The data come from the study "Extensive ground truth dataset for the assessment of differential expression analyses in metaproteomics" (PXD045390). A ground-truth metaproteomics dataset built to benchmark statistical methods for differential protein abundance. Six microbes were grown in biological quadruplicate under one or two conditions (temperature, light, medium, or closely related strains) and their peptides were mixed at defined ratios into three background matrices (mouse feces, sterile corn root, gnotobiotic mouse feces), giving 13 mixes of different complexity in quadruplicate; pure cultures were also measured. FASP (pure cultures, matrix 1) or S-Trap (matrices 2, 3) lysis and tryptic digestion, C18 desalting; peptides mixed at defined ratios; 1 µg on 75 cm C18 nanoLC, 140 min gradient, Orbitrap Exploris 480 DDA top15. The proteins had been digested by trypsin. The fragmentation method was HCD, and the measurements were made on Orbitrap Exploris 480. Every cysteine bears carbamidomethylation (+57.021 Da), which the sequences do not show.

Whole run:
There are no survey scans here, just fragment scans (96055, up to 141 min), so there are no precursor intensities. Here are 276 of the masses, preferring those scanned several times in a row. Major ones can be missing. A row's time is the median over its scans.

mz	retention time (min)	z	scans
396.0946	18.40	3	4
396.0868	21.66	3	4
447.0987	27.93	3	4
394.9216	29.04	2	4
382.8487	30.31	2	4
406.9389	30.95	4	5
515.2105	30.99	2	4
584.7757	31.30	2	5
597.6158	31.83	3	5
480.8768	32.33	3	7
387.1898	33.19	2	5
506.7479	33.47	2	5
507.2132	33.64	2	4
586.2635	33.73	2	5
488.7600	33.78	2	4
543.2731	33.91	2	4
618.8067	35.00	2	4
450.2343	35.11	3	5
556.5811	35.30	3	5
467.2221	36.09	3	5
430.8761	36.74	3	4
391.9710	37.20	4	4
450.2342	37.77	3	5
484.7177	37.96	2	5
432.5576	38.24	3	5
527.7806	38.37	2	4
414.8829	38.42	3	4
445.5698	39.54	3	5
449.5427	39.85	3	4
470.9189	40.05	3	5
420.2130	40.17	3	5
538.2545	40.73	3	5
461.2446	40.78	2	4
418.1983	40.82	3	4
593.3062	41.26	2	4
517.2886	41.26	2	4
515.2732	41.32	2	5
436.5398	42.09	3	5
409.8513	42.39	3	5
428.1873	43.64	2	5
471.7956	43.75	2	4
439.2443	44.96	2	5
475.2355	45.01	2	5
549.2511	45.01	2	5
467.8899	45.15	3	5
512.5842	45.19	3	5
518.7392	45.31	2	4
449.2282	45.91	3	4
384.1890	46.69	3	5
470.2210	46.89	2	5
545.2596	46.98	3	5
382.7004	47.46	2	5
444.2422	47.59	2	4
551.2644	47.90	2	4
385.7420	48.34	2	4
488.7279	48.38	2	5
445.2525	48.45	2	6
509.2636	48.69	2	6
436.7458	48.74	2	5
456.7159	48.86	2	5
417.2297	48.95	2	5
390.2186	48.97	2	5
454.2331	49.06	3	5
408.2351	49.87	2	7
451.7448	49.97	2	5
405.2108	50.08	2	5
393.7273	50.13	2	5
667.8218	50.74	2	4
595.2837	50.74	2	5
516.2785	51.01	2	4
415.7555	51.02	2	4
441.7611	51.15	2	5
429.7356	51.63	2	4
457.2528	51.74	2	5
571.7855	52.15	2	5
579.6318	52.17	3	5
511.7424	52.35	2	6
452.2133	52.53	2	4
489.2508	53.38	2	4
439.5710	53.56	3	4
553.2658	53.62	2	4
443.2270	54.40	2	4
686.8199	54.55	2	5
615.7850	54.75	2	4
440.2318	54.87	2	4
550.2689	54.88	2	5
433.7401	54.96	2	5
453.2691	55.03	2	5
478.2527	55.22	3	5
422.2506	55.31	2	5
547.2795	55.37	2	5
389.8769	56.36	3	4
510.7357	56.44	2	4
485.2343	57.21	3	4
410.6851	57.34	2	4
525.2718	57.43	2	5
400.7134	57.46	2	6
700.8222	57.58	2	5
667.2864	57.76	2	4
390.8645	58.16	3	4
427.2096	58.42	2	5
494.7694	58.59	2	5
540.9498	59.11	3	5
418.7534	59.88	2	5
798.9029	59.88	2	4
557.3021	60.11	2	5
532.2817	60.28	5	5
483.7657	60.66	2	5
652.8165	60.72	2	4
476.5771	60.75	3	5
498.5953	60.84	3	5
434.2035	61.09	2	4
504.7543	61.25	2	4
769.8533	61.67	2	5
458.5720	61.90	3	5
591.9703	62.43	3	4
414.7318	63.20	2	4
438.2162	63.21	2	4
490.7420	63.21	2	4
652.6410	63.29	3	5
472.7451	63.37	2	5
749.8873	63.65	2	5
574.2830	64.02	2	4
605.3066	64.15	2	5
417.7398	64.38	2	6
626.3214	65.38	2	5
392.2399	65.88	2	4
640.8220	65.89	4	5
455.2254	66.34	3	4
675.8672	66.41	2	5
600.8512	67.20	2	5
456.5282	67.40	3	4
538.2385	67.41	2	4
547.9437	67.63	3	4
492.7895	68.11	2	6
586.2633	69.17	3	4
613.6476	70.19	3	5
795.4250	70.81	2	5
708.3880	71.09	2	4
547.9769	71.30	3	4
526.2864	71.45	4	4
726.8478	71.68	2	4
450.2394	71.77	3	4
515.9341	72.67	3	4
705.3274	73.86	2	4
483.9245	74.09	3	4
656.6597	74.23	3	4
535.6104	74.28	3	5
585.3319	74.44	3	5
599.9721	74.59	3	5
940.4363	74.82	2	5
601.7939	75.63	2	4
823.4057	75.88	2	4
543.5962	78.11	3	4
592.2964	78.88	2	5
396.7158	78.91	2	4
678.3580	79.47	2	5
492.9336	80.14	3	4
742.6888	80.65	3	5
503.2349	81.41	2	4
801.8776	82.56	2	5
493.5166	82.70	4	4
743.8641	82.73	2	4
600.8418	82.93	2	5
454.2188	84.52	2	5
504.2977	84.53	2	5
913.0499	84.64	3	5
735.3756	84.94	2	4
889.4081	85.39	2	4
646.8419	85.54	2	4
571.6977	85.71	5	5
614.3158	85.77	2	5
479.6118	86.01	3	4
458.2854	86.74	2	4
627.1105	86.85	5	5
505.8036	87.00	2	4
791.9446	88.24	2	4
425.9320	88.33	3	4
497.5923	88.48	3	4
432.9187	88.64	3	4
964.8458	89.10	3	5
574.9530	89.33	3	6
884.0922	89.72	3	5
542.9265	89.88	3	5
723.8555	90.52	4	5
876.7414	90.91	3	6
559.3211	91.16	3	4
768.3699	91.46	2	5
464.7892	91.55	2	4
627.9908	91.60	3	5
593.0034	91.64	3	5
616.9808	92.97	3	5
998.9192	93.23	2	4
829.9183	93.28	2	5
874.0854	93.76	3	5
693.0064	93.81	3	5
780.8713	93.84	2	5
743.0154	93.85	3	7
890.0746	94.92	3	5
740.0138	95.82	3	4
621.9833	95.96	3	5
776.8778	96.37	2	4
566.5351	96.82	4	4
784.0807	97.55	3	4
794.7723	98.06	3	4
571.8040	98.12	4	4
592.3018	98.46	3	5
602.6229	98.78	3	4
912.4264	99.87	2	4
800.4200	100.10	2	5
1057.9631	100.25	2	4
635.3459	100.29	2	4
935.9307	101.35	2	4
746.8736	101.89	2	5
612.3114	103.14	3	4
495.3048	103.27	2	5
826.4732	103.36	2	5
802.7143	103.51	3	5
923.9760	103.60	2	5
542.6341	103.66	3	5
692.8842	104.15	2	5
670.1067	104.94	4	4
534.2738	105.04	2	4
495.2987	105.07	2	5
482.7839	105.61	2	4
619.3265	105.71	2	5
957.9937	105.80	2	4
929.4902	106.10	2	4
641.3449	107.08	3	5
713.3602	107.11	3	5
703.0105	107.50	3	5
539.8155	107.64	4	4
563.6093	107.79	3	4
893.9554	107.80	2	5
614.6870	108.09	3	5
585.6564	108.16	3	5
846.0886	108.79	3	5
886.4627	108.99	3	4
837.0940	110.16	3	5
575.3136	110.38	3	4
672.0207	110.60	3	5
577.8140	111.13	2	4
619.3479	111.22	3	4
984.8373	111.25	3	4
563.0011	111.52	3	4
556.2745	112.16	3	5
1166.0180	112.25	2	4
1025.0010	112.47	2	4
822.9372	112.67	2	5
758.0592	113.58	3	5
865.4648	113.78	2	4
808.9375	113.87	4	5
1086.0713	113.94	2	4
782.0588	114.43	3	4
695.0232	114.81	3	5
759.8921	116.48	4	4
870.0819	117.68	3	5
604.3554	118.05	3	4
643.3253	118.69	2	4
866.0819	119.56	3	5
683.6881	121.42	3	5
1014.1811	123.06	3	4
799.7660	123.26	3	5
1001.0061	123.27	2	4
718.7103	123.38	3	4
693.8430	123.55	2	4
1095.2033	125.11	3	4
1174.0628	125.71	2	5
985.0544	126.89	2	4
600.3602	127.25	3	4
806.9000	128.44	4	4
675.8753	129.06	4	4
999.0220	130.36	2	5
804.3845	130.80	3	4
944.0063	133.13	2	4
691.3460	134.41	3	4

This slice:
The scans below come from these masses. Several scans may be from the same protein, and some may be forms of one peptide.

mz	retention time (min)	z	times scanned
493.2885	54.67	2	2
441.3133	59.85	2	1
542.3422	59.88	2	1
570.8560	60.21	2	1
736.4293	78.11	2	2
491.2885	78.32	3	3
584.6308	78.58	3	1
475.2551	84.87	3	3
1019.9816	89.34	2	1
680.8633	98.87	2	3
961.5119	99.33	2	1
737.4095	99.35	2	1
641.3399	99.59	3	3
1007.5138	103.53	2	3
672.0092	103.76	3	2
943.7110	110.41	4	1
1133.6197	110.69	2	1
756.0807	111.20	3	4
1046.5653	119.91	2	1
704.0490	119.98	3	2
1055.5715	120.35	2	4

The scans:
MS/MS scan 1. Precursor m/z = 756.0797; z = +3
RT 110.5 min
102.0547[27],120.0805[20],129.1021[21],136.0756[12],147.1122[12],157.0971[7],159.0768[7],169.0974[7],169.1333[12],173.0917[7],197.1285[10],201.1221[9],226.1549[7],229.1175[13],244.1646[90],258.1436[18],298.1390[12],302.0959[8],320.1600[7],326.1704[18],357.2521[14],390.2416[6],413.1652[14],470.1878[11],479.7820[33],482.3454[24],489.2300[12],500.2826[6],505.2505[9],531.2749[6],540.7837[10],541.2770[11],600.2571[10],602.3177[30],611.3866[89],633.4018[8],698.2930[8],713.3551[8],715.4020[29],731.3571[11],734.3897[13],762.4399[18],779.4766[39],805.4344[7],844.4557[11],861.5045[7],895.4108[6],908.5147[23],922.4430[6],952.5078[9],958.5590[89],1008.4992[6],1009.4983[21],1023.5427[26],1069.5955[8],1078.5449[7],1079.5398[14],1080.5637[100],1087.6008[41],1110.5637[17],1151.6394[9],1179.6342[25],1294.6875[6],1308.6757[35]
ID: RVIIEPAEDGVEPVEYLIPK, 99%
What each peak is: 102.0547 = Imm-E, 120.0805 = b2-NH3^2, 129.1021 = y1-H2O, 136.0756 = Imm-Y, 147.1122 = y1, 157.0971 = GV internal, 169.0974 = PA internal, 169.1333 = PV-CO internal, 197.1285 = PV internal, 201.1221 = VE-CO internal, 226.1549 = y2-H2O, 229.1175 = VE internal, 244.1646 = y2, 298.1390 = EPA internal, 302.0959 = EDG internal, 326.1704 = VEP internal, 357.2521 = y3, 390.2416 = b7^2, 413.1652 = PAED internal, 470.1878 = PAEDG internal, 479.7820 = y8^2, 482.3454 = b4, 489.2300 = PVEY internal, 540.7837 = b10^2, 602.3177 = PVEYL internal, 611.3866 = b5, 633.4018 = y5, 715.4020 = PVEYLI internal, 762.4399 = y6, 779.4766 = b7, 861.5045 = y7, 908.5147 = b8, 958.5590 = y8, 1023.5427 = b9, 1069.5955 = y9-H2O, 1080.5637 = b10, 1087.6008 = y9, 1151.6394 = a11, 1179.6342 = b11, 1308.6757 = b12
Looks chimeric with: TGVVAGVYVQAISAFAPHPNAAK (3+, m/z 756.75): 159.0768 = b2, 258.1436 = b3, 500.2826 = y5, 734.3897 = y7, 805.4344 = y8, 1110.5637 = y11, 1294.6875 = y13

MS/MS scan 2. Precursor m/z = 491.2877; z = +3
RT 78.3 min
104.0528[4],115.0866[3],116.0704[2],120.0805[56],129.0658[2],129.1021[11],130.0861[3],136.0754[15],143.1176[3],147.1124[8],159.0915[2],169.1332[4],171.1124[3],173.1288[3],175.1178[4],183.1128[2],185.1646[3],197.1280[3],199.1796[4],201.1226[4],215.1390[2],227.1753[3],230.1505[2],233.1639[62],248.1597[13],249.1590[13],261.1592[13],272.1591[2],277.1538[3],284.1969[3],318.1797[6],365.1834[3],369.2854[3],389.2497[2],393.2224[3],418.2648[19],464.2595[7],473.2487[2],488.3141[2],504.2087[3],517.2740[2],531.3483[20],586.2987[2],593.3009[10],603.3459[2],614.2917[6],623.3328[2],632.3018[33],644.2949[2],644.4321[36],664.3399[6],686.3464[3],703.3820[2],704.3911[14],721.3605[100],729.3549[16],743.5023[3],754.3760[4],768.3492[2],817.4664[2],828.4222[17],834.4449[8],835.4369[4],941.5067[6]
ID: KPAYGDPVLLGITK, 99%
What each peak is: 116.0704 = y2-NH3^2, 129.1021 = y1-H2O, 130.0861 = y1-NH3, 136.0754 = Imm-Y, 147.1124 = y1, 201.1226 = y4-NH3^2, 230.1505 = y2-H2O, 248.1597 = y2, 272.1591 = GIT internal, 284.1969 = LLG internal, 365.1834 = b7^2, 418.2648 = y4, 504.2087 = PAYGD internal, 517.2740 = b5, 531.3483 = y5, 614.2917 = b6-H2O, 632.3018 = b6, 644.4321 = y6, 729.3549 = b7, 743.5023 = y7, 828.4222 = b8, 941.5067 = b9
Looks chimeric with: FLGAEAFAR (2+, m/z 491.26): 175.1178 = y1, 261.1592 = b2, 318.1797 = b3, 393.2224 = y3, 464.2595 = y4, 593.3009 = y5, 664.3399 = y6, 721.3605 = y7, 834.4449 = y8

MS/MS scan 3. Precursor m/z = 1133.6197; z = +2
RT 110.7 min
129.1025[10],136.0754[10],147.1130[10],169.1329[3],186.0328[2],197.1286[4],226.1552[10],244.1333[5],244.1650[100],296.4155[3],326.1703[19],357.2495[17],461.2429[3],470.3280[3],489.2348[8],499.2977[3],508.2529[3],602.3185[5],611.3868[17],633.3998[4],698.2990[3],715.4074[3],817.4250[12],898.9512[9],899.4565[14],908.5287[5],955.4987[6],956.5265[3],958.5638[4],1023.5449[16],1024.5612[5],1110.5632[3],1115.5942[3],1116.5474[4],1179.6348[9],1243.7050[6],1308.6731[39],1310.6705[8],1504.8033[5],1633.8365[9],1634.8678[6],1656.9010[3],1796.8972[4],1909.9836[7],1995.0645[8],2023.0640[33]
Same neutral mass as scan 1, at another charge and at about the same time. The peaks in common include that scan's b9, b11, b12, y1, y2, y3, y5 and y8.
ID: RVIIEPAEDGVEPVEYLIPK, 99%
What each peak is: 129.1025 = y1-H2O, 136.0754 = Imm-Y, 147.1130 = y1, 169.1329 = PV-CO internal, 197.1286 = PV internal, 226.1552 = y2-H2O, 244.1650 = y2, 326.1703 = VEP internal, 357.2495 = y3, 470.3280 = y4, 489.2348 = PVEY internal, 602.3185 = PVEYL internal, 611.3868 = b5, 633.3998 = y5, 817.4250 = b15^2, 898.9512 = b16^2, 899.4565 = b16^2 M+1, 908.5287 = b8, 955.4987 = b17^2, 958.5638 = y8, 1023.5449 = b9, 1179.6348 = b11, 1243.7050 = y11, 1308.6731 = b12, 1504.8033 = b14, 1633.8365 = b15, 1796.8972 = b16, 1909.9836 = b17, 1995.0645 = a18, 2023.0640 = b18

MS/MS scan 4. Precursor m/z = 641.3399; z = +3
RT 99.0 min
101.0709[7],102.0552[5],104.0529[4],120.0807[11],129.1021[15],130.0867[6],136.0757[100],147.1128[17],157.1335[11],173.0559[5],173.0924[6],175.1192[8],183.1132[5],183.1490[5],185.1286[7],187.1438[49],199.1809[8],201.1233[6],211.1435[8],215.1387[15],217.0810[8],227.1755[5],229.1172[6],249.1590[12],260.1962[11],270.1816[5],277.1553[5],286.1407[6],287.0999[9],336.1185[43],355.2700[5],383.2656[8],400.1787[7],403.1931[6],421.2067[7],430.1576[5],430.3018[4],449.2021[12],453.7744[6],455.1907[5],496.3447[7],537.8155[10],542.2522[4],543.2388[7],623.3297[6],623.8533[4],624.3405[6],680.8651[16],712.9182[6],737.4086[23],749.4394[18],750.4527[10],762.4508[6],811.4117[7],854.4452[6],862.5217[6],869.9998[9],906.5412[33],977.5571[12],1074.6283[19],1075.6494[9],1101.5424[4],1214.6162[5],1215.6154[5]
ID: GDYILDGNPAPHDILAIK, 90%
What each peak is: 129.1021 = y1-H2O, 130.0867 = y1-NH3, 136.0757 = Imm-Y, 147.1128 = y1, 157.1335 = LA-CO internal, 173.0559 = b2, 185.1286 = LA internal, 199.1809 = IL-CO internal, 201.1233 = LD-CO internal, 227.1755 = IL internal, 229.1172 = LD internal, 249.1590 = YI-CO internal, 260.1962 = y2, 277.1553 = YI internal, 286.1407 = LDG internal, 287.0999 = DGN internal, 336.1185 = b3, 421.2067 = a4, 449.2021 = b4, 453.7744 = y8^2, 537.8155 = y10^2, 680.8651 = y13^2, 737.4086 = y14^2, 906.5412 = y8, 1074.6283 = y10

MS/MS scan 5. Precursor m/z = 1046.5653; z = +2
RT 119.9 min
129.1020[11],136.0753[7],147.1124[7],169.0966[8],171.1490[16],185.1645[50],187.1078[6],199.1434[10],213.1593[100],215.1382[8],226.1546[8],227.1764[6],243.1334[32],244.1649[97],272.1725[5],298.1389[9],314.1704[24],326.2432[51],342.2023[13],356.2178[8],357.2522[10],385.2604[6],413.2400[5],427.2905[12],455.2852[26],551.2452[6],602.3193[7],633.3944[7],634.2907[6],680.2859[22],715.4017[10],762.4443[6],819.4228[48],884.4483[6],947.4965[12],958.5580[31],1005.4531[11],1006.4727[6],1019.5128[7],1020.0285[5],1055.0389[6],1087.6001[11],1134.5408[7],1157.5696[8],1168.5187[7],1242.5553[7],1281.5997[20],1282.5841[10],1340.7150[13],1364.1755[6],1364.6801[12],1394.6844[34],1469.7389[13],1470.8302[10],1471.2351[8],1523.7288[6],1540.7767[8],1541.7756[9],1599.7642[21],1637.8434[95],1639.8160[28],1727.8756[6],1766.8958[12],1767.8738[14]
Relative to scan 1, this peptide measures about 174.10 Da lighter. Recurring here: scan 1's y1, y2, y3, y5, y6, y8 and y9.
ID: VIIEPAED(-18.01)GVEPVEYLIPK, 85%
What each peak is: 129.1020 = y1-H2O, 136.0753 = Imm-Y, 147.1124 = y1, 169.0966 = PA internal, 185.1645 = a2, 213.1593 = b2, 215.1382 = IE-CO internal, 226.1546 = y2-H2O, 227.1764 = II internal, 243.1334 = IE internal, 244.1649 = y2, 298.1389 = EPA internal, 326.2432 = b3, 356.2178 = IIE internal, 357.2522 = y3, 427.2905 = a4, 455.2852 = b4, 551.2452 = PAED(-18.01)GV internal, 602.3193 = PVEYL internal, 633.3944 = y5, 715.4017 = PVEYLI internal, 762.4443 = y6, 819.4228 = y15^2, 958.5580 = y8, 1087.6001 = y9, 1340.7150 = y12, 1469.7389 = y13, 1540.7767 = y14, 1541.7756 = y14 M+1, 1637.8434 = y15, 1766.8958 = y16

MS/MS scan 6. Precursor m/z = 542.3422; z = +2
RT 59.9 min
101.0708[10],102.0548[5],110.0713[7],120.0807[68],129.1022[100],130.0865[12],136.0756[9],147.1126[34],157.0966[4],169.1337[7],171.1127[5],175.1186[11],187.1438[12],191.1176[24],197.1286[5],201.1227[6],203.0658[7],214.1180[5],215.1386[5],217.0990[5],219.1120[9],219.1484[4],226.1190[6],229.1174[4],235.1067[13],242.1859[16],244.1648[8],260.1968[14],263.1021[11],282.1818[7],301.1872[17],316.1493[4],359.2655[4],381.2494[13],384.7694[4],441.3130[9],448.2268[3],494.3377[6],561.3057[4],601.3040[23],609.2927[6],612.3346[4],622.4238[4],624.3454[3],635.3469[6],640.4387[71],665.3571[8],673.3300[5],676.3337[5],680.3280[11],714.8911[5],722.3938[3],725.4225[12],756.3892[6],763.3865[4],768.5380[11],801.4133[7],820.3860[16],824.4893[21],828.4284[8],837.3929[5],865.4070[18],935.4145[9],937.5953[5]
ID: SDLKPAIVIK, 99%
What each peak is: 129.1022 = y1-H2O, 130.0865 = y1-NH3, 147.1126 = y1, 203.0658 = b2, 242.1859 = y2-H2O, 260.1968 = y2, 282.1818 = PAI internal, 316.1493 = b3, 359.2655 = y3, 381.2494 = PAIV internal, 384.7694 = y7^2, 441.3130 = y8^2, 612.3346 = b6, 640.4387 = y6, 725.4225 = b7, 768.5380 = y7, 824.4893 = b8

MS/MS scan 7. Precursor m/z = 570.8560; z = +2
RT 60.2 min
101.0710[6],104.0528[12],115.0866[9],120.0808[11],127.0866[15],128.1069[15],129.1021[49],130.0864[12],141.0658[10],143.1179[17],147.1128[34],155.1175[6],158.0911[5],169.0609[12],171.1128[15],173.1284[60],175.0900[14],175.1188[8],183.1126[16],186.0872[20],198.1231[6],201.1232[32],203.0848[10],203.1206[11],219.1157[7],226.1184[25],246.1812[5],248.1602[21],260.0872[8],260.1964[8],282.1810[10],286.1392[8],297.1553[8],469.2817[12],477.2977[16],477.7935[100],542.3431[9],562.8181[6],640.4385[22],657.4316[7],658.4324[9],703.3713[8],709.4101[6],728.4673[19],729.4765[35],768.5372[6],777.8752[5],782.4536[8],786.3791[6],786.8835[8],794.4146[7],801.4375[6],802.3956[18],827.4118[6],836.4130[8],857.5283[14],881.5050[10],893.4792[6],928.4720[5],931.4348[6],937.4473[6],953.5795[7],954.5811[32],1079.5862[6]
Compared with scan 6, the neutral mass is about 57.03 Da heavier. The peaks in common include that scan's y1, y2, y6 and y7. Moved by the same mass: scan 6's b2 to 260.0872 (b3 here), b8 to 881.5050 (b9 here).
ID: GSDLKPAIVIK, 90%
What each peak is: 129.1021 = y1-H2O, 130.0864 = y1-NH3, 147.1128 = y1, 260.0872 = b3, 260.1964 = y2, 542.3431 = y10^2, 640.4385 = y6, 768.5372 = y7, 881.5050 = b9
Looks chimeric with: ANPQAVQALVK (2+, m/z 569.83): 186.0872 = b2, 246.1812 = y2, 657.4316 = y6, 728.4673 = y7, 893.4792 = b9, 953.5795 = y9

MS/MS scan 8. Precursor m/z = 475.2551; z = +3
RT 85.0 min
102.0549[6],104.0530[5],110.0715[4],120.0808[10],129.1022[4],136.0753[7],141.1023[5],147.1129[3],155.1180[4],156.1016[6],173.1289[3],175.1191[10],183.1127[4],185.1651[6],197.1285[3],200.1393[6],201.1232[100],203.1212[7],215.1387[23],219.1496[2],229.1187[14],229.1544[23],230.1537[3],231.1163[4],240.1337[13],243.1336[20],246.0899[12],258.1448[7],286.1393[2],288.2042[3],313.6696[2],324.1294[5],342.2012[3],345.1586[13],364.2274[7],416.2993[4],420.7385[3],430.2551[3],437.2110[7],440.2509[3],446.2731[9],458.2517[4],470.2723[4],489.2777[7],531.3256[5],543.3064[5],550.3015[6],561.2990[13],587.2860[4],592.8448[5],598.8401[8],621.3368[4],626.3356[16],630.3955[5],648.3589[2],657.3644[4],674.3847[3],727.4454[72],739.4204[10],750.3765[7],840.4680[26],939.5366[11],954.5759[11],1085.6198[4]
ID: DHAIIAEIDGTIR, 90%
What each peak is: 102.0549 = Imm-E, 110.0715 = Imm-H, 175.1191 = y1, 288.2042 = y2, 324.1294 = b3, 437.2110 = b4, 446.2731 = y4, 550.3015 = b5, 561.2990 = y5, 621.3368 = b6, 657.3644 = y6-NH3, 674.3847 = y6, 750.3765 = b7

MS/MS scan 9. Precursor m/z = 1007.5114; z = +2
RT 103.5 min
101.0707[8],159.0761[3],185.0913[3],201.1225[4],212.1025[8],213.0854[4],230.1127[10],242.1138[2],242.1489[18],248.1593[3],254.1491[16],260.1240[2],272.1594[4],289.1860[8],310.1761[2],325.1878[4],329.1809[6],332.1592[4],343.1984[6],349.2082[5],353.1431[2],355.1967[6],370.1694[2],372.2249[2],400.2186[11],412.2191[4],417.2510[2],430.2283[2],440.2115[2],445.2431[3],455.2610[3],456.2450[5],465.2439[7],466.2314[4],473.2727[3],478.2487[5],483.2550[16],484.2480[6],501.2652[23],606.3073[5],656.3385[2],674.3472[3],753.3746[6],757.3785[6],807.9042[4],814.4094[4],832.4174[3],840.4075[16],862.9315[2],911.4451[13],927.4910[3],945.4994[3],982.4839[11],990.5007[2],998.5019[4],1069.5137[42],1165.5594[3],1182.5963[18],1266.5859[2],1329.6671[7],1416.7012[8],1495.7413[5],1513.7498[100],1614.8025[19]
ID: ASLQTPSFISAASFQETTK, 99%
What each peak is: 101.0707 = Imm-Q, 159.0761 = b2, 185.0913 = PS internal, 201.1225 = SL internal, 212.1025 = QT-H2O internal, 230.1127 = QT internal, 242.1489 = LQ internal, 248.1593 = y2, 254.1491 = b3-H2O, 272.1594 = b3, 325.1878 = LQT-H2O internal, 329.1809 = SLQ internal, 332.1592 = PSF internal, 343.1984 = LQT internal, 349.2082 = y3, 372.2249 = a4, 400.2186 = b4, 430.2283 = SLQT internal, 445.2431 = PSFI internal, 473.2727 = a5, 478.2487 = y4, 483.2550 = b5-H2O, 501.2652 = b5, 606.3073 = y5, 753.3746 = y6, 757.3785 = y14^2, 807.9042 = y15^2, 814.4094 = b8-H2O, 832.4174 = b8, 840.4075 = y7, 862.9315 = y16-H2O^2, 911.4451 = y8, 927.4910 = b9-H2O, 945.4994 = b9, 982.4839 = y9, 998.5019 = prec-H2O^2, 1069.5137 = y10, 1182.5963 = y11, 1329.6671 = y12, 1416.7012 = y13, 1495.7413 = y14-H2O, 1513.7498 = y14, 1614.8025 = y15

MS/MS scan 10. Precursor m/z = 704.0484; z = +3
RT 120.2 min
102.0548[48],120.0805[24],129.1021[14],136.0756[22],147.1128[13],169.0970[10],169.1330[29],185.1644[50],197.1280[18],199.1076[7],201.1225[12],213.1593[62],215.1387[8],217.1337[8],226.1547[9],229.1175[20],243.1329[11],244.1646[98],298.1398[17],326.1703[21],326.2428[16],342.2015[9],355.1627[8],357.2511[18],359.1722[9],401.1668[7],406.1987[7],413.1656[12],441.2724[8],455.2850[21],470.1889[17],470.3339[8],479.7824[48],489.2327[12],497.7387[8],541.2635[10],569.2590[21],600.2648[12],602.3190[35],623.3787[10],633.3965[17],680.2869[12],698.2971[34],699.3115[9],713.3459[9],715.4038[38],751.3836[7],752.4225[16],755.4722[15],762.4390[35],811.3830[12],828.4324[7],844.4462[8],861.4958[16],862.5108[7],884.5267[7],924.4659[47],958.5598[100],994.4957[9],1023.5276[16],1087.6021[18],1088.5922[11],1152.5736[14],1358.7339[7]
Compared with scan 5, the neutral mass is about 18.01 Da heavier. Shared peaks include scan 5's b4, y1, y2, y3, y5, y6, y8 and y9. Shifted by that mass, divided by the ion's charge: scan 5's y12 to 1358.7339, y15^2 to 828.4324.
ID: VIIEPAEDGVEPVEYLIPK, 99%
What each peak is: 102.0548 = Imm-E, 129.1021 = y1-H2O, 136.0756 = Imm-Y, 147.1128 = y1, 169.0970 = PA internal, 169.1330 = PV-CO internal, 185.1644 = a2, 197.1280 = PV internal, 201.1225 = VE-CO internal, 213.1593 = b2, 215.1387 = IE-CO internal, 226.1547 = y2-H2O, 229.1175 = VE internal, 243.1329 = IE internal, 244.1646 = y2, 298.1398 = EPA internal, 326.1703 = VEP internal, 326.2428 = b3, 357.2511 = y3, 401.1668 = EDGV internal, 406.1987 = EYL internal, 413.1656 = PAED internal, 455.2850 = b4, 470.1889 = PAEDG internal, 470.3339 = y4, 479.7824 = y8^2, 489.2327 = PVEY internal, 569.2590 = PAEDGV internal, 602.3190 = PVEYL internal, 623.3787 = b6, 633.3965 = y5, 715.4038 = PVEYLI internal, 752.4225 = b7, 762.4390 = y6, 828.4324 = y15^2, 861.4958 = y7, 924.4659 = b9, 958.5598 = y8, 1023.5276 = b10, 1087.6021 = y9, 1152.5736 = b11, 1358.7339 = y12

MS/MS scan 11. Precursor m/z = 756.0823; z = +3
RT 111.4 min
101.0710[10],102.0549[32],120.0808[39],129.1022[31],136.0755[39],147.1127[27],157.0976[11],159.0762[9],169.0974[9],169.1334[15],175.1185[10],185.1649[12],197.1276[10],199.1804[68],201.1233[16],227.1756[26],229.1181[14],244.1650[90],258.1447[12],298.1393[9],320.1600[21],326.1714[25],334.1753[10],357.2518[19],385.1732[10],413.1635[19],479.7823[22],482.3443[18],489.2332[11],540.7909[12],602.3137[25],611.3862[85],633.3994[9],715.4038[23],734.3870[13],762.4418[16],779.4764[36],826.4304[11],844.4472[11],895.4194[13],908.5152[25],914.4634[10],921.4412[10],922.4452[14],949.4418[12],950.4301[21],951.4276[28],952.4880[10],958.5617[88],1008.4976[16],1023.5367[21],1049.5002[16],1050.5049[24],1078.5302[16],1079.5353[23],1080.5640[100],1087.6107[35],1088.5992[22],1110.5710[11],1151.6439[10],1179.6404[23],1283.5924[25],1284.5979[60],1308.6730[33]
The same neutral mass as scan 3, at another charge. Shared peaks include that scan's b9, b11, b12, y1, y2, y3, y5 and y8.
ID: RVIIEPAEDGVEPVEYLIPK, 99%
What each peak is: 102.0549 = Imm-E, 120.0808 = b2-NH3^2, 129.1022 = y1-H2O, 136.0755 = Imm-Y, 147.1127 = y1, 157.0976 = GV internal, 169.0974 = PA internal, 169.1334 = PV-CO internal, 197.1276 = PV internal, 199.1804 = II-CO internal, 201.1233 = VE-CO internal, 227.1756 = II internal, 229.1181 = VE internal, 244.1650 = y2, 298.1393 = EPA internal, 326.1714 = VEP internal, 357.2518 = y3, 413.1635 = PAED internal, 479.7823 = y8^2, 482.3443 = b4, 489.2332 = PVEY internal, 540.7909 = b10^2, 602.3137 = PVEYL internal, 611.3862 = b5, 633.3994 = y5, 715.4038 = PVEYLI internal, 762.4418 = y6, 779.4764 = b7, 908.5152 = b8, 958.5617 = y8, 1023.5367 = b9, 1080.5640 = b10, 1087.6107 = y9, 1151.6439 = a11, 1179.6404 = b11, 1308.6730 = b12

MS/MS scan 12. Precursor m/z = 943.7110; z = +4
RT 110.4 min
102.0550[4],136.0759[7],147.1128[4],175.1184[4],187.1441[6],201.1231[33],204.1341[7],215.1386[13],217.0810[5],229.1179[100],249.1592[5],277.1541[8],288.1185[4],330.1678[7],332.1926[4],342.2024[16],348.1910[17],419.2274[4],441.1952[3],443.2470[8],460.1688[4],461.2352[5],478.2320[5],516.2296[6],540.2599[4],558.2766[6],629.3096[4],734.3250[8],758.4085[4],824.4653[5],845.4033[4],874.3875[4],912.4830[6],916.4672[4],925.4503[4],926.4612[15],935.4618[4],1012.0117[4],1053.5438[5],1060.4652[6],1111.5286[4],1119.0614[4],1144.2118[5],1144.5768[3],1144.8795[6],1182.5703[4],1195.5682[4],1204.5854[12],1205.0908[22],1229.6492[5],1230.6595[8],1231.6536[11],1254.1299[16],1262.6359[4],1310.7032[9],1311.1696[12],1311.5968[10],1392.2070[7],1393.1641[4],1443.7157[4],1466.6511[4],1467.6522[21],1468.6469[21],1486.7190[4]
ID: VEITDAGDSTYIVGDNVDRIELEDVNDHLIEQGK, 90%
What each peak is: 102.0550 = Imm-E, 136.0759 = Imm-Y, 147.1128 = y1, 187.1441 = IT-CO internal, 201.1231 = a2, 204.1341 = y2, 215.1386 = IT internal, 217.0810 = TD internal, 229.1179 = b2, 249.1592 = YI-CO internal, 277.1541 = YI internal, 288.1185 = TDA internal, 330.1678 = ITD internal, 332.1926 = y3, 342.2024 = b3, 443.2470 = b4, 461.2352 = y4, 558.2766 = b5, 629.3096 = b6, 824.4653 = y7, 1012.0117 = y17^2, 1144.2118 = y31^3, 1204.5854 = y21^2, 1205.0908 = y21^2 M+1, 1254.1299 = y22^2, 1392.2070 = y24^2

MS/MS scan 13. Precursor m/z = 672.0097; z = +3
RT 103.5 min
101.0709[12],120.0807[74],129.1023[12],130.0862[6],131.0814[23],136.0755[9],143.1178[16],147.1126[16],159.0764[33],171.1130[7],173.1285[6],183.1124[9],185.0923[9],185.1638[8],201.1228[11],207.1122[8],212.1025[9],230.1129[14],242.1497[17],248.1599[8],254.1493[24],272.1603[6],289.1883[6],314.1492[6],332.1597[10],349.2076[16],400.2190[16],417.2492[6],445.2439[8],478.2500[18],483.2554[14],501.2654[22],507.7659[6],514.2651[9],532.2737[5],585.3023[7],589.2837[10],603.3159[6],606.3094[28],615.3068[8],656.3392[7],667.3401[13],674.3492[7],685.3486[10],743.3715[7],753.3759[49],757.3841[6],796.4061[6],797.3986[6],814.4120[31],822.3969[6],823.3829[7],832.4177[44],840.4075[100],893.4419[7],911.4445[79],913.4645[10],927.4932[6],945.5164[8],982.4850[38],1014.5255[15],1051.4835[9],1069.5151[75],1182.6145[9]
The same neutral mass as scan 9, at another charge and at about the same time. Shared peaks include that scan's y4, y5, y6, y7, y8, y9, y10 and y14^2.
ID: ASLQTPSFISAASFQETTK, 99%
What each peak is: 101.0709 = Imm-Q, 120.0807 = Imm-F, 129.1023 = y1-H2O, 130.0862 = y1-NH3, 131.0814 = a2, 147.1126 = y1, 159.0764 = b2, 173.1285 = SL-CO internal, 183.1124 = SL-H2O internal, 185.0923 = PS internal, 201.1228 = SL internal, 212.1025 = QT-H2O internal, 230.1129 = QT internal, 242.1497 = LQ internal, 248.1599 = y2, 254.1493 = b3-H2O, 272.1603 = b3, 314.1492 = PSF-H2O internal, 332.1597 = PSF internal, 349.2076 = y3, 400.2190 = b4, 445.2439 = PSFI internal, 478.2500 = y4, 483.2554 = b5-H2O, 501.2654 = b5, 532.2737 = PSFIS internal, 589.2837 = y5-NH3, 603.3159 = PSFISA internal, 606.3094 = y5, 667.3401 = b7-H2O, 685.3486 = b7, 753.3759 = y6, 757.3841 = y14^2, 814.4120 = b8-H2O, 822.3969 = y7-H2O, 823.3829 = y7-NH3, 832.4177 = b8, 840.4075 = y7, 893.4419 = y8-H2O, 911.4445 = y8, 927.4932 = b9-H2O, 982.4850 = y9, 1014.5255 = b10-H2O, 1069.5151 = y10

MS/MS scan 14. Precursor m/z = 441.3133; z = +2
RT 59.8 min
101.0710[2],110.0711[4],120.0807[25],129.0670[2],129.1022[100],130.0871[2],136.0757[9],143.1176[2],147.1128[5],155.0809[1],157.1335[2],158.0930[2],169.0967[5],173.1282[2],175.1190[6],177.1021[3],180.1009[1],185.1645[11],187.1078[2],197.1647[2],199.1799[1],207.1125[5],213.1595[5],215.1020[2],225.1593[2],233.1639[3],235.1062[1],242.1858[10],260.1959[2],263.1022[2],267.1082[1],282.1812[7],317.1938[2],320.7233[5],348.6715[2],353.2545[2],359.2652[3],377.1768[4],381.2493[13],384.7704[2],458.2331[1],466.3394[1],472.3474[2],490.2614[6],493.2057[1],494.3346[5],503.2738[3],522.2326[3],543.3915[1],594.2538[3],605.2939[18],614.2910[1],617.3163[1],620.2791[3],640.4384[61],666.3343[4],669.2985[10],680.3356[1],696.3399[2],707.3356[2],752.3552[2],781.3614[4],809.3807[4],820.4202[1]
Relative to scan 6, this peptide measures about 202.06 Da lighter. Recurring here: that scan's y1, y2, y3, y6 and y7^2.
ID: LKPAIVIK, 99%
What each peak is: 129.1022 = y1-H2O, 130.0871 = y1-NH3, 147.1128 = y1, 225.1593 = b2-NH3, 242.1858 = b2, 260.1959 = y2, 282.1812 = PAI internal, 320.7233 = y6^2, 359.2652 = y3, 381.2493 = PAIV internal, 384.7704 = y7^2, 472.3474 = y4, 494.3346 = PAIVI internal, 543.3915 = y5, 640.4384 = y6

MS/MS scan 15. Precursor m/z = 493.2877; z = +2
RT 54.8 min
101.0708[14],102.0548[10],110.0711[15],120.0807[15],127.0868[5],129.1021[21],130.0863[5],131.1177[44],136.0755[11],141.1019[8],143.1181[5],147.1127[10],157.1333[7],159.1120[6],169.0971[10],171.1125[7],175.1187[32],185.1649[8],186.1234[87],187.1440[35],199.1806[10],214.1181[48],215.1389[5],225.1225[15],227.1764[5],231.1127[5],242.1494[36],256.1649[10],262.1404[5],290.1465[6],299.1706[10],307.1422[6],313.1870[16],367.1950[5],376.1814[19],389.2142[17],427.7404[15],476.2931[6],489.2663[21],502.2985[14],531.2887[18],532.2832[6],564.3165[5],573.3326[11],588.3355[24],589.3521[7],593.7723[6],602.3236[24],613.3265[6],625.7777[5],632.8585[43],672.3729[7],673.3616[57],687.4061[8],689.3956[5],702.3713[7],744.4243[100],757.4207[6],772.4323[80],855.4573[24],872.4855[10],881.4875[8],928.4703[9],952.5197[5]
ID: LQGVVINDK, 99%
What each peak is: 101.0708 = Imm-Q, 129.1021 = y1-H2O, 130.0863 = y1-NH3, 147.1127 = y1, 225.1225 = b2-NH3, 242.1494 = b2, 256.1649 = GVV internal, 262.1404 = y2, 299.1706 = b3, 376.1814 = y3, 427.7404 = y8-H2O^2, 489.2663 = y4, 588.3355 = y5, 687.4061 = y6, 744.4243 = y7, 855.4573 = y8-NH3, 872.4855 = y8
Looks chimeric with: QFM(+15.99)KPEEALVDR (3+, m/z 493.58): 175.1187 = y1, 290.1465 = y2, 389.2142 = y3, 502.2985 = y4, 573.3326 = y5, 928.4703 = y8

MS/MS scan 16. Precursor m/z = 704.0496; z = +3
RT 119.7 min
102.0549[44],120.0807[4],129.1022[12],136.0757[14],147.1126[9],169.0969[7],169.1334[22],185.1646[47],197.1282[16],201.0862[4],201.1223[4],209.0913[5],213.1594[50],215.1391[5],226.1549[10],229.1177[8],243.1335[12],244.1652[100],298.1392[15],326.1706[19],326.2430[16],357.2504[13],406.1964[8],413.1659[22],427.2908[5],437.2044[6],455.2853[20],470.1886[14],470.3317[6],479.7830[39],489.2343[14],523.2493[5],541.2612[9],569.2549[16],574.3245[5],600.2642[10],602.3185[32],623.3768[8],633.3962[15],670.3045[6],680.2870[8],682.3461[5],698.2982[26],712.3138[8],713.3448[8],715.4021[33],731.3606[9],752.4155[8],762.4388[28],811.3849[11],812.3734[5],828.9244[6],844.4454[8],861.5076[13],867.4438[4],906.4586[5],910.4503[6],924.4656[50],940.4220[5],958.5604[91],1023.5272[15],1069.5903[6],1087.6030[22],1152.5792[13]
The same precursor as scan 10 and at about the same time. Recurring here: scan 10's y3, y4, y5, y6, y7, y8, y8^2 and y9.
ID: VIIEPAEDGVEPVEYLIPK, 99%
What each peak is: 102.0549 = Imm-E, 129.1022 = y1-H2O, 136.0757 = Imm-Y, 147.1126 = y1, 169.0969 = PA internal, 169.1334 = PV-CO internal, 185.1646 = a2, 197.1282 = PV internal, 201.0862 = AE internal, 201.1223 = VE-CO internal, 213.1594 = b2, 215.1391 = IE-CO internal, 226.1549 = y2-H2O, 229.1177 = VE internal, 243.1335 = IE internal, 244.1652 = y2, 298.1392 = EPA internal, 326.1706 = VEP internal, 326.2430 = b3, 357.2504 = y3, 406.1964 = EYL internal, 413.1659 = PAED internal, 427.2908 = a4, 455.2853 = b4, 470.1886 = PAEDG internal, 470.3317 = y4, 479.7830 = y8^2, 489.2343 = PVEY internal, 569.2549 = PAEDGV internal, 602.3185 = PVEYL internal, 623.3768 = b6, 633.3962 = y5, 715.4021 = PVEYLI internal, 752.4155 = b7, 762.4388 = y6, 861.5076 = y7, 867.4438 = b8, 906.4586 = b9-H2O, 924.4656 = b9, 958.5604 = y8, 1023.5272 = b10, 1069.5903 = y9-H2O, 1087.6030 = y9, 1152.5792 = b11

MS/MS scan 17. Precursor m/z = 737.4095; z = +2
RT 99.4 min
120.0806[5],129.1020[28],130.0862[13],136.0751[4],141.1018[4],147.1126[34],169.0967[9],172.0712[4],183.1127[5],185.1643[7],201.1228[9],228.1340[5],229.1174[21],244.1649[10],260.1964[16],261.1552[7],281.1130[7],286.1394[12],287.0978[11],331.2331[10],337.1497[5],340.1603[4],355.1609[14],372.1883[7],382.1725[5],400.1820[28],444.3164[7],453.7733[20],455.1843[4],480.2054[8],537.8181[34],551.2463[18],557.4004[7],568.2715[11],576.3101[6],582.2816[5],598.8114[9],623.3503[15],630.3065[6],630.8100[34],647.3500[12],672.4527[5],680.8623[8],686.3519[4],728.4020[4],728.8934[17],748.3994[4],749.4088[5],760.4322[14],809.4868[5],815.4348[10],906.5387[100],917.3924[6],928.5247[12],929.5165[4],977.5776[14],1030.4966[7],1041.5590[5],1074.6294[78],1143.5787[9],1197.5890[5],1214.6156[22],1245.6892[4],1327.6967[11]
Against scan 4, this peptide measures about 448.19 Da lighter. Shared peaks include that scan's y1, y2, y8, y8^2, y10, y10^2 and y13^2.
ID: LDGNPAPHDILAIK, 99%
What each peak is: 129.1020 = y1-H2O, 130.0862 = y1-NH3, 141.1018 = PA-CO internal, 147.1126 = y1, 169.0967 = PA internal, 172.0712 = GN internal, 201.1228 = a2, 229.1174 = b2, 260.1964 = y2, 286.1394 = b3, 287.0978 = DGN internal, 331.2331 = y3, 340.1603 = GNPA internal, 372.1883 = a4, 382.1725 = b4-H2O, 400.1820 = b4, 444.3164 = y4, 453.7733 = y8^2, 480.2054 = b5-NH3, 537.8181 = y10^2, 551.2463 = b6-NH3, 557.4004 = y5, 568.2715 = b6, 576.3101 = PHDIL internal, 598.8114 = b12-H2O^2, 623.3503 = y12^2, 647.3500 = PHDILA internal, 680.8623 = y13^2, 728.4020 = prec-H2O^2, 728.8934 = prec-NH3^2, 809.4868 = y7, 906.5387 = y8, 977.5776 = y9, 1030.4966 = b10, 1074.6294 = y10, 1143.5787 = b11, 1197.5890 = b12-NH3, 1214.6156 = b12, 1245.6892 = y12, 1327.6967 = b13

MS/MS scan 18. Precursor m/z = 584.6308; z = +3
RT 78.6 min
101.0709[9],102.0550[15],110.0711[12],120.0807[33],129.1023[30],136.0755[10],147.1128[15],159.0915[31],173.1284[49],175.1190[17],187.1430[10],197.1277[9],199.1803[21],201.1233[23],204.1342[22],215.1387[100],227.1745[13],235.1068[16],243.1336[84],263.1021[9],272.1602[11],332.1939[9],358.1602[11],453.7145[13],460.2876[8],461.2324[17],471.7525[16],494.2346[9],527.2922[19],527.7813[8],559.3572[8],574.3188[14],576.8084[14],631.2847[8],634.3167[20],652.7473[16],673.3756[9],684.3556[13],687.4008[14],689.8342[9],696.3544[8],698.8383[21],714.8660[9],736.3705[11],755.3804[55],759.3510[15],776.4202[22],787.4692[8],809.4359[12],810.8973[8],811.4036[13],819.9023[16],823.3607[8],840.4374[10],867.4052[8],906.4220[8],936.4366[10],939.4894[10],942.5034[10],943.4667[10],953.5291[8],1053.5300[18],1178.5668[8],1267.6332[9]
Against scan 12, this peptide measures about 2019.94 Da lighter. Recurring here: that scan's y1, y2, y3 and y4.
ID: IELEDVNDHLIEQGK, 99%
What each peak is: 101.0709 = Imm-Q, 102.0550 = Imm-E, 110.0711 = Imm-H, 129.1023 = y1-H2O, 147.1128 = y1, 199.1803 = LI-CO internal, 204.1342 = y2, 215.1387 = a2, 227.1745 = LI internal, 243.1336 = b2, 332.1939 = y3, 358.1602 = LED internal, 461.2324 = y4, 574.3188 = y5, 576.8084 = y10^2, 634.3167 = y11^2, 687.4008 = y6, 689.8342 = y12-H2O^2, 698.8383 = y12^2, 755.3804 = y13^2, 810.8973 = y14-H2O^2, 811.4036 = y14-H2O^2 M+1, 819.9023 = y14^2, 939.4894 = y8, 1053.5300 = y9, 1178.5668 = b10, 1267.6332 = y11

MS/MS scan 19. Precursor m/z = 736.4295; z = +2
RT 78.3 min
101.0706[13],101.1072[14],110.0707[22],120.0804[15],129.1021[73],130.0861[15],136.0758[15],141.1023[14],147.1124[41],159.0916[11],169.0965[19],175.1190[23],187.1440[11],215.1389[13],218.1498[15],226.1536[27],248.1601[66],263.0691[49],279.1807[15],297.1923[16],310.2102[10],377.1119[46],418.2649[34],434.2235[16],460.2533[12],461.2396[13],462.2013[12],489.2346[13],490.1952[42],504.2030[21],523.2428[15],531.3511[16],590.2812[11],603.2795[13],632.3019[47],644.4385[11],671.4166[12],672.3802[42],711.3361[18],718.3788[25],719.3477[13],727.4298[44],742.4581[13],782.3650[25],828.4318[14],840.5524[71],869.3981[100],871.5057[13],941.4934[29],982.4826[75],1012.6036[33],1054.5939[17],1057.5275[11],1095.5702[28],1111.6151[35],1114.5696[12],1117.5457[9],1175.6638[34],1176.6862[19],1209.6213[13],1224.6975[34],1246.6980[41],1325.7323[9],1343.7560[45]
Same neutral mass as scan 2, in a different charge state and at about the same time. The peaks in common include that scan's b6, b8, b9, y1, y2, y4, y5 and y6.
ID: KPAYGDPVLLGITK, 99%
What each peak is: 101.1072 = a1, 129.1021 = y1-H2O, 130.0861 = y1-NH3, 136.0758 = Imm-Y, 141.1023 = PA-CO internal, 147.1124 = y1, 169.0965 = PA internal, 187.1440 = IT-CO internal, 215.1389 = IT internal, 226.1536 = b2, 248.1601 = y2, 279.1807 = b3-H2O, 297.1923 = b3, 310.2102 = PVL internal, 418.2649 = y4, 460.2533 = b4, 531.3511 = y5, 632.3019 = b6, 644.4385 = y6, 672.3802 = y13^2, 711.3361 = b7-H2O, 727.4298 = prec-H2O^2, 828.4318 = b8, 840.5524 = y8, 941.4934 = b9, 1012.6036 = y10, 1054.5939 = b10, 1111.6151 = b11, 1175.6638 = y11, 1224.6975 = b12, 1246.6980 = y12, 1325.7323 = b13, 1343.7560 = y13
Looks chimeric with: M(+15.99)DNLLSANYTDAK (2+, m/z 736.34): 218.1498 = y2, 263.0691 = b2, 377.1119 = b3, 434.2235 = y4, 490.1952 = b4, 603.2795 = b5, 782.3650 = y7, 869.3981 = y8, 982.4826 = y9, 1095.5702 = y10

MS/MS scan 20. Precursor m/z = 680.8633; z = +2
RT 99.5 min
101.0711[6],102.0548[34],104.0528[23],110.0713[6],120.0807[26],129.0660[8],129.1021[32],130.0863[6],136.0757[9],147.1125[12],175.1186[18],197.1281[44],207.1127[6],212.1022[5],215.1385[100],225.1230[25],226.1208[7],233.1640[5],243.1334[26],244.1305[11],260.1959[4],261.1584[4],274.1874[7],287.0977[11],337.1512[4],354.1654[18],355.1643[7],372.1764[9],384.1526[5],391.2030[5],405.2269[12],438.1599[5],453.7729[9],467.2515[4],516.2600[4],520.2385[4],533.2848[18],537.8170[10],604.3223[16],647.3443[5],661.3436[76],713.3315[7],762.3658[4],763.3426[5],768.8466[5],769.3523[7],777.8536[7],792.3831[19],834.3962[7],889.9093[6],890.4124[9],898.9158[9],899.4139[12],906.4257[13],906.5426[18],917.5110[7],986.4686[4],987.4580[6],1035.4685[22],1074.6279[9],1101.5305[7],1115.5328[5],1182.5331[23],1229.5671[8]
Against scan 17, the neutral mass is about 113.09 Da lighter. Shared peaks include that scan's y1, y2, y8, y8^2, y10 and y10^2. Moved by the same mass: scan 17's b4 to 287.0977 (b3 here), b12 to 1101.5305 (b11 here).
ID: DGNPAPHDILAIK, 80%
What each peak is: 110.0713 = Imm-H, 129.1021 = y1-H2O, 130.0863 = y1-NH3, 147.1125 = y1, 260.1959 = y2, 287.0977 = b3, 384.1526 = b4, 438.1599 = b5-NH3, 453.7729 = y8^2, 537.8170 = y10^2, 906.5426 = y8, 1074.6279 = y10, 1101.5305 = b11

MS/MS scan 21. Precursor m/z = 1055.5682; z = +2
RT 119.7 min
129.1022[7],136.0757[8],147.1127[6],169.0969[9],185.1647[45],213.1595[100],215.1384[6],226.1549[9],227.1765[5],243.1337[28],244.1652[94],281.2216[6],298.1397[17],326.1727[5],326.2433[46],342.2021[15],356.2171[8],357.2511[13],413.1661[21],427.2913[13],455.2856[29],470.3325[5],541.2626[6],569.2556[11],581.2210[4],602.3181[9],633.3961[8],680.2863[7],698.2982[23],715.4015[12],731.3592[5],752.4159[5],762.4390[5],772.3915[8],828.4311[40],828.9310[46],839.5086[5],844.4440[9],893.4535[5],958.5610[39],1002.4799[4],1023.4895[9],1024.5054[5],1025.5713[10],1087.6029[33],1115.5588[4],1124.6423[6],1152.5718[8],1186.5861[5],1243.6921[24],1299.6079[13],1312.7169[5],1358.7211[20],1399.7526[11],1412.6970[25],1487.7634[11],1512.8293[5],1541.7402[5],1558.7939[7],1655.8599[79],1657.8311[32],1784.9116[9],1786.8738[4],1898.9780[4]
The same neutral mass as scan 10, in a different charge state. The peaks in common include scan 10's y3, y4, y5, y6, y8, y9, y12 and y15^2.
ID: VIIEPAEDGVEPVEYLIPK, 99%
What each peak is: 129.1022 = y1-H2O, 136.0757 = Imm-Y, 147.1127 = y1, 169.0969 = PA internal, 185.1647 = a2, 213.1595 = b2, 215.1384 = IE-CO internal, 226.1549 = y2-H2O, 227.1765 = II internal, 243.1337 = IE internal, 244.1652 = y2, 298.1397 = EPA internal, 326.1727 = VEP internal, 326.2433 = b3, 356.2171 = IIE internal, 357.2511 = y3, 413.1661 = PAED internal, 427.2913 = a4, 455.2856 = b4, 470.3325 = y4, 569.2556 = PAEDGV internal, 602.3181 = PVEYL internal, 633.3961 = y5, 715.4015 = PVEYLI internal, 752.4159 = b7, 762.4390 = y6, 828.4311 = y15^2, 828.9310 = y15^2 M+1, 958.5610 = y8, 1087.6029 = y9, 1152.5718 = b11, 1243.6921 = y11, 1358.7211 = y12, 1487.7634 = y13, 1558.7939 = y14, 1655.8599 = y15

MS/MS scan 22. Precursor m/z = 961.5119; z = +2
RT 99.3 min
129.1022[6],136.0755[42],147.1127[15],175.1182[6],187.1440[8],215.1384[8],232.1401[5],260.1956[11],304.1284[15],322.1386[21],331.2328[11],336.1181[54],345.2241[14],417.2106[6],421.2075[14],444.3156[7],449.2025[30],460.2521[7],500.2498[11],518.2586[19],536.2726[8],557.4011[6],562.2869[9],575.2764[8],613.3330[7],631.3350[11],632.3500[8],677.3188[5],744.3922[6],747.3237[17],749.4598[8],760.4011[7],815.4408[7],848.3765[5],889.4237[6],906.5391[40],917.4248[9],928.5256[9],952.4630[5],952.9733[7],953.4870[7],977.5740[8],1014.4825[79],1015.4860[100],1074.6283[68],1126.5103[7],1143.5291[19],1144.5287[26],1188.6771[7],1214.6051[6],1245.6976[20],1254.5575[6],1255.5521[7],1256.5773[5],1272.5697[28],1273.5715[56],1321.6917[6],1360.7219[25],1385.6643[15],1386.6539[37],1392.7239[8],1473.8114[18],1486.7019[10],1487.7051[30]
The same neutral mass as scan 4, at another charge and at about the same time. Shared peaks include scan 4's b3, b4, y1, y2, y8 and y10.
ID: GDYILDGNPAPHDILAIK, 90%
What each peak is: 129.1022 = y1-H2O, 136.0755 = Imm-Y, 147.1127 = y1, 260.1956 = y2, 331.2328 = y3, 336.1181 = b3, 421.2075 = a4, 444.3156 = y4, 449.2025 = b4, 557.4011 = y5, 562.2869 = b5, 677.3188 = b6, 848.3765 = b8, 906.5391 = y8, 977.5740 = y9, 1074.6283 = y10, 1188.6771 = y11, 1245.6976 = y12, 1360.7219 = y13, 1473.8114 = y14
Looks chimeric with: YGTLTIEEPGIGDDDIGR (2+, m/z 960.96): 175.1182 = y1, 232.1401 = y2, 322.1386 = b3, 345.2241 = y3, 460.2521 = y4, 536.2726 = b5, 575.2764 = y5, 747.3237 = y7, 917.4248 = y9, 1014.4825 = y10, 1143.5291 = y11, 1272.5697 = y12, 1486.7019 = y14

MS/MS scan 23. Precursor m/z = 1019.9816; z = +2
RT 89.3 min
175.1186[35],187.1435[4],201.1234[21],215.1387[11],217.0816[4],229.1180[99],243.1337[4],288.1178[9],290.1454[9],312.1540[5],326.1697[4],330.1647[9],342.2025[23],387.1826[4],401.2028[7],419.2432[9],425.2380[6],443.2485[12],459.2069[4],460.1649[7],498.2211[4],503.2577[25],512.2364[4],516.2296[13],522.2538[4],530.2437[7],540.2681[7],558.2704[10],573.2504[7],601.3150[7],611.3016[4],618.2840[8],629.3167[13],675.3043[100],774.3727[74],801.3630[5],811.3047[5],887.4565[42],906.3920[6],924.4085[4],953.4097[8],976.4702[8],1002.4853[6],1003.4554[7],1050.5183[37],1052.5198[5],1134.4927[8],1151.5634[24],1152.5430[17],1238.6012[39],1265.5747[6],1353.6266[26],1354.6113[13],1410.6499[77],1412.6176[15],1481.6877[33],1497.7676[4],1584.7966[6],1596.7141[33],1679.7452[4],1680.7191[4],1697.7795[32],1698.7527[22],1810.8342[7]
Compared with scan 12, this peptide measures about 1732.87 Da lighter. Recurring here: that scan's b2, b3, b4, b5 and b6.
ID: VEITDAGDSTYIVGDNVDR, 99%
What each peak is: 175.1186 = y1, 187.1435 = IT-CO internal, 201.1234 = a2, 215.1387 = IT internal, 217.0816 = TD internal, 229.1180 = b2, 243.1337 = EI internal, 288.1178 = TDA internal, 290.1454 = y2, 312.1540 = ITD-H2O internal, 330.1647 = ITD internal, 342.2025 = b3, 401.2028 = ITDA internal, 425.2380 = b4-H2O, 443.2485 = b4, 459.2069 = EITD internal, 503.2577 = y4, 540.2681 = b5-H2O, 558.2704 = b5, 601.3150 = a6, 611.3016 = b6-H2O, 618.2840 = y5, 629.3167 = b6, 675.3043 = y6, 774.3727 = y7, 801.3630 = b8, 887.4565 = y8, 1050.5183 = y9, 1134.4927 = b11-H2O, 1151.5634 = y10, 1238.6012 = y11, 1265.5747 = b12, 1353.6266 = y12, 1410.6499 = y13, 1481.6877 = y14, 1596.7141 = y15, 1679.7452 = y16-H2O, 1680.7191 = y16-NH3, 1810.8342 = y17

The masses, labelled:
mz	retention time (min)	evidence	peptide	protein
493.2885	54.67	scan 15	LQGVVINDK	rpoC
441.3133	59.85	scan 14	LKPAIVIK	rpoC
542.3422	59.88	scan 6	SDLKPAIVIK	rpoC
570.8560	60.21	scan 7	GSDLKPAIVIK	rpoC
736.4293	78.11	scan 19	KPAYGDPVLLGITK	rpoC
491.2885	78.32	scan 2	KPAYGDPVLLGITK	rpoC
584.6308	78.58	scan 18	IELEDVNDHLIEQGK	rpoC
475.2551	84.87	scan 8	DHAIIAEIDGTIR	rpoC
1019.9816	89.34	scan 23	VEITDAGDSTYIVGDNVDR	rpoC
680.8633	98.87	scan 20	DGNPAPHDILAIK (uncertain)	rpoC, if the peptide is right
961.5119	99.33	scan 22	GDYILDGNPAPHDILAIK	rpoC
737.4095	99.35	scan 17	LDGNPAPHDILAIK	rpoC
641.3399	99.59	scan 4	GDYILDGNPAPHDILAIK	rpoC
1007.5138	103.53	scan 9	ASLQTPSFISAASFQETTK	rpoC
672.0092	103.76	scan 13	ASLQTPSFISAASFQETTK	rpoC
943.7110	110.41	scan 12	VEITDAGDSTYIVGDNVDRIELEDVNDHLIEQGK	rpoC
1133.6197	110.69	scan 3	RVIIEPAEDGVEPVEYLIPK	rpoC
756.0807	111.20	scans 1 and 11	RVIIEPAEDGVEPVEYLIPK	rpoC
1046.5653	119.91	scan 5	VIIEPAED(-18.01)GVEPVEYLIPK	rpoC
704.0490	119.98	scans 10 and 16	VIIEPAEDGVEPVEYLIPK	rpoC
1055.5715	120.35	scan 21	VIIEPAEDGVEPVEYLIPK	rpoC

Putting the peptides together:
- Scans 1, 2, 3, 4, 5, 6, 7, 8, 9, 10, 11, 12, 13, 14, 15, 16, 17, 18, 19, 21, 22 and 23: 14 peptides of DNA-directed RNA polymerase subunit beta' (rpoC, Q1MIE8, Rhizobium johnstonii). These scans cover residues 1066-1076, 1146-1158, 1168-1187, 1202-1219, 1238-1246 and 1259-1325 of its 1402 residues. Scan 20 may belong here too.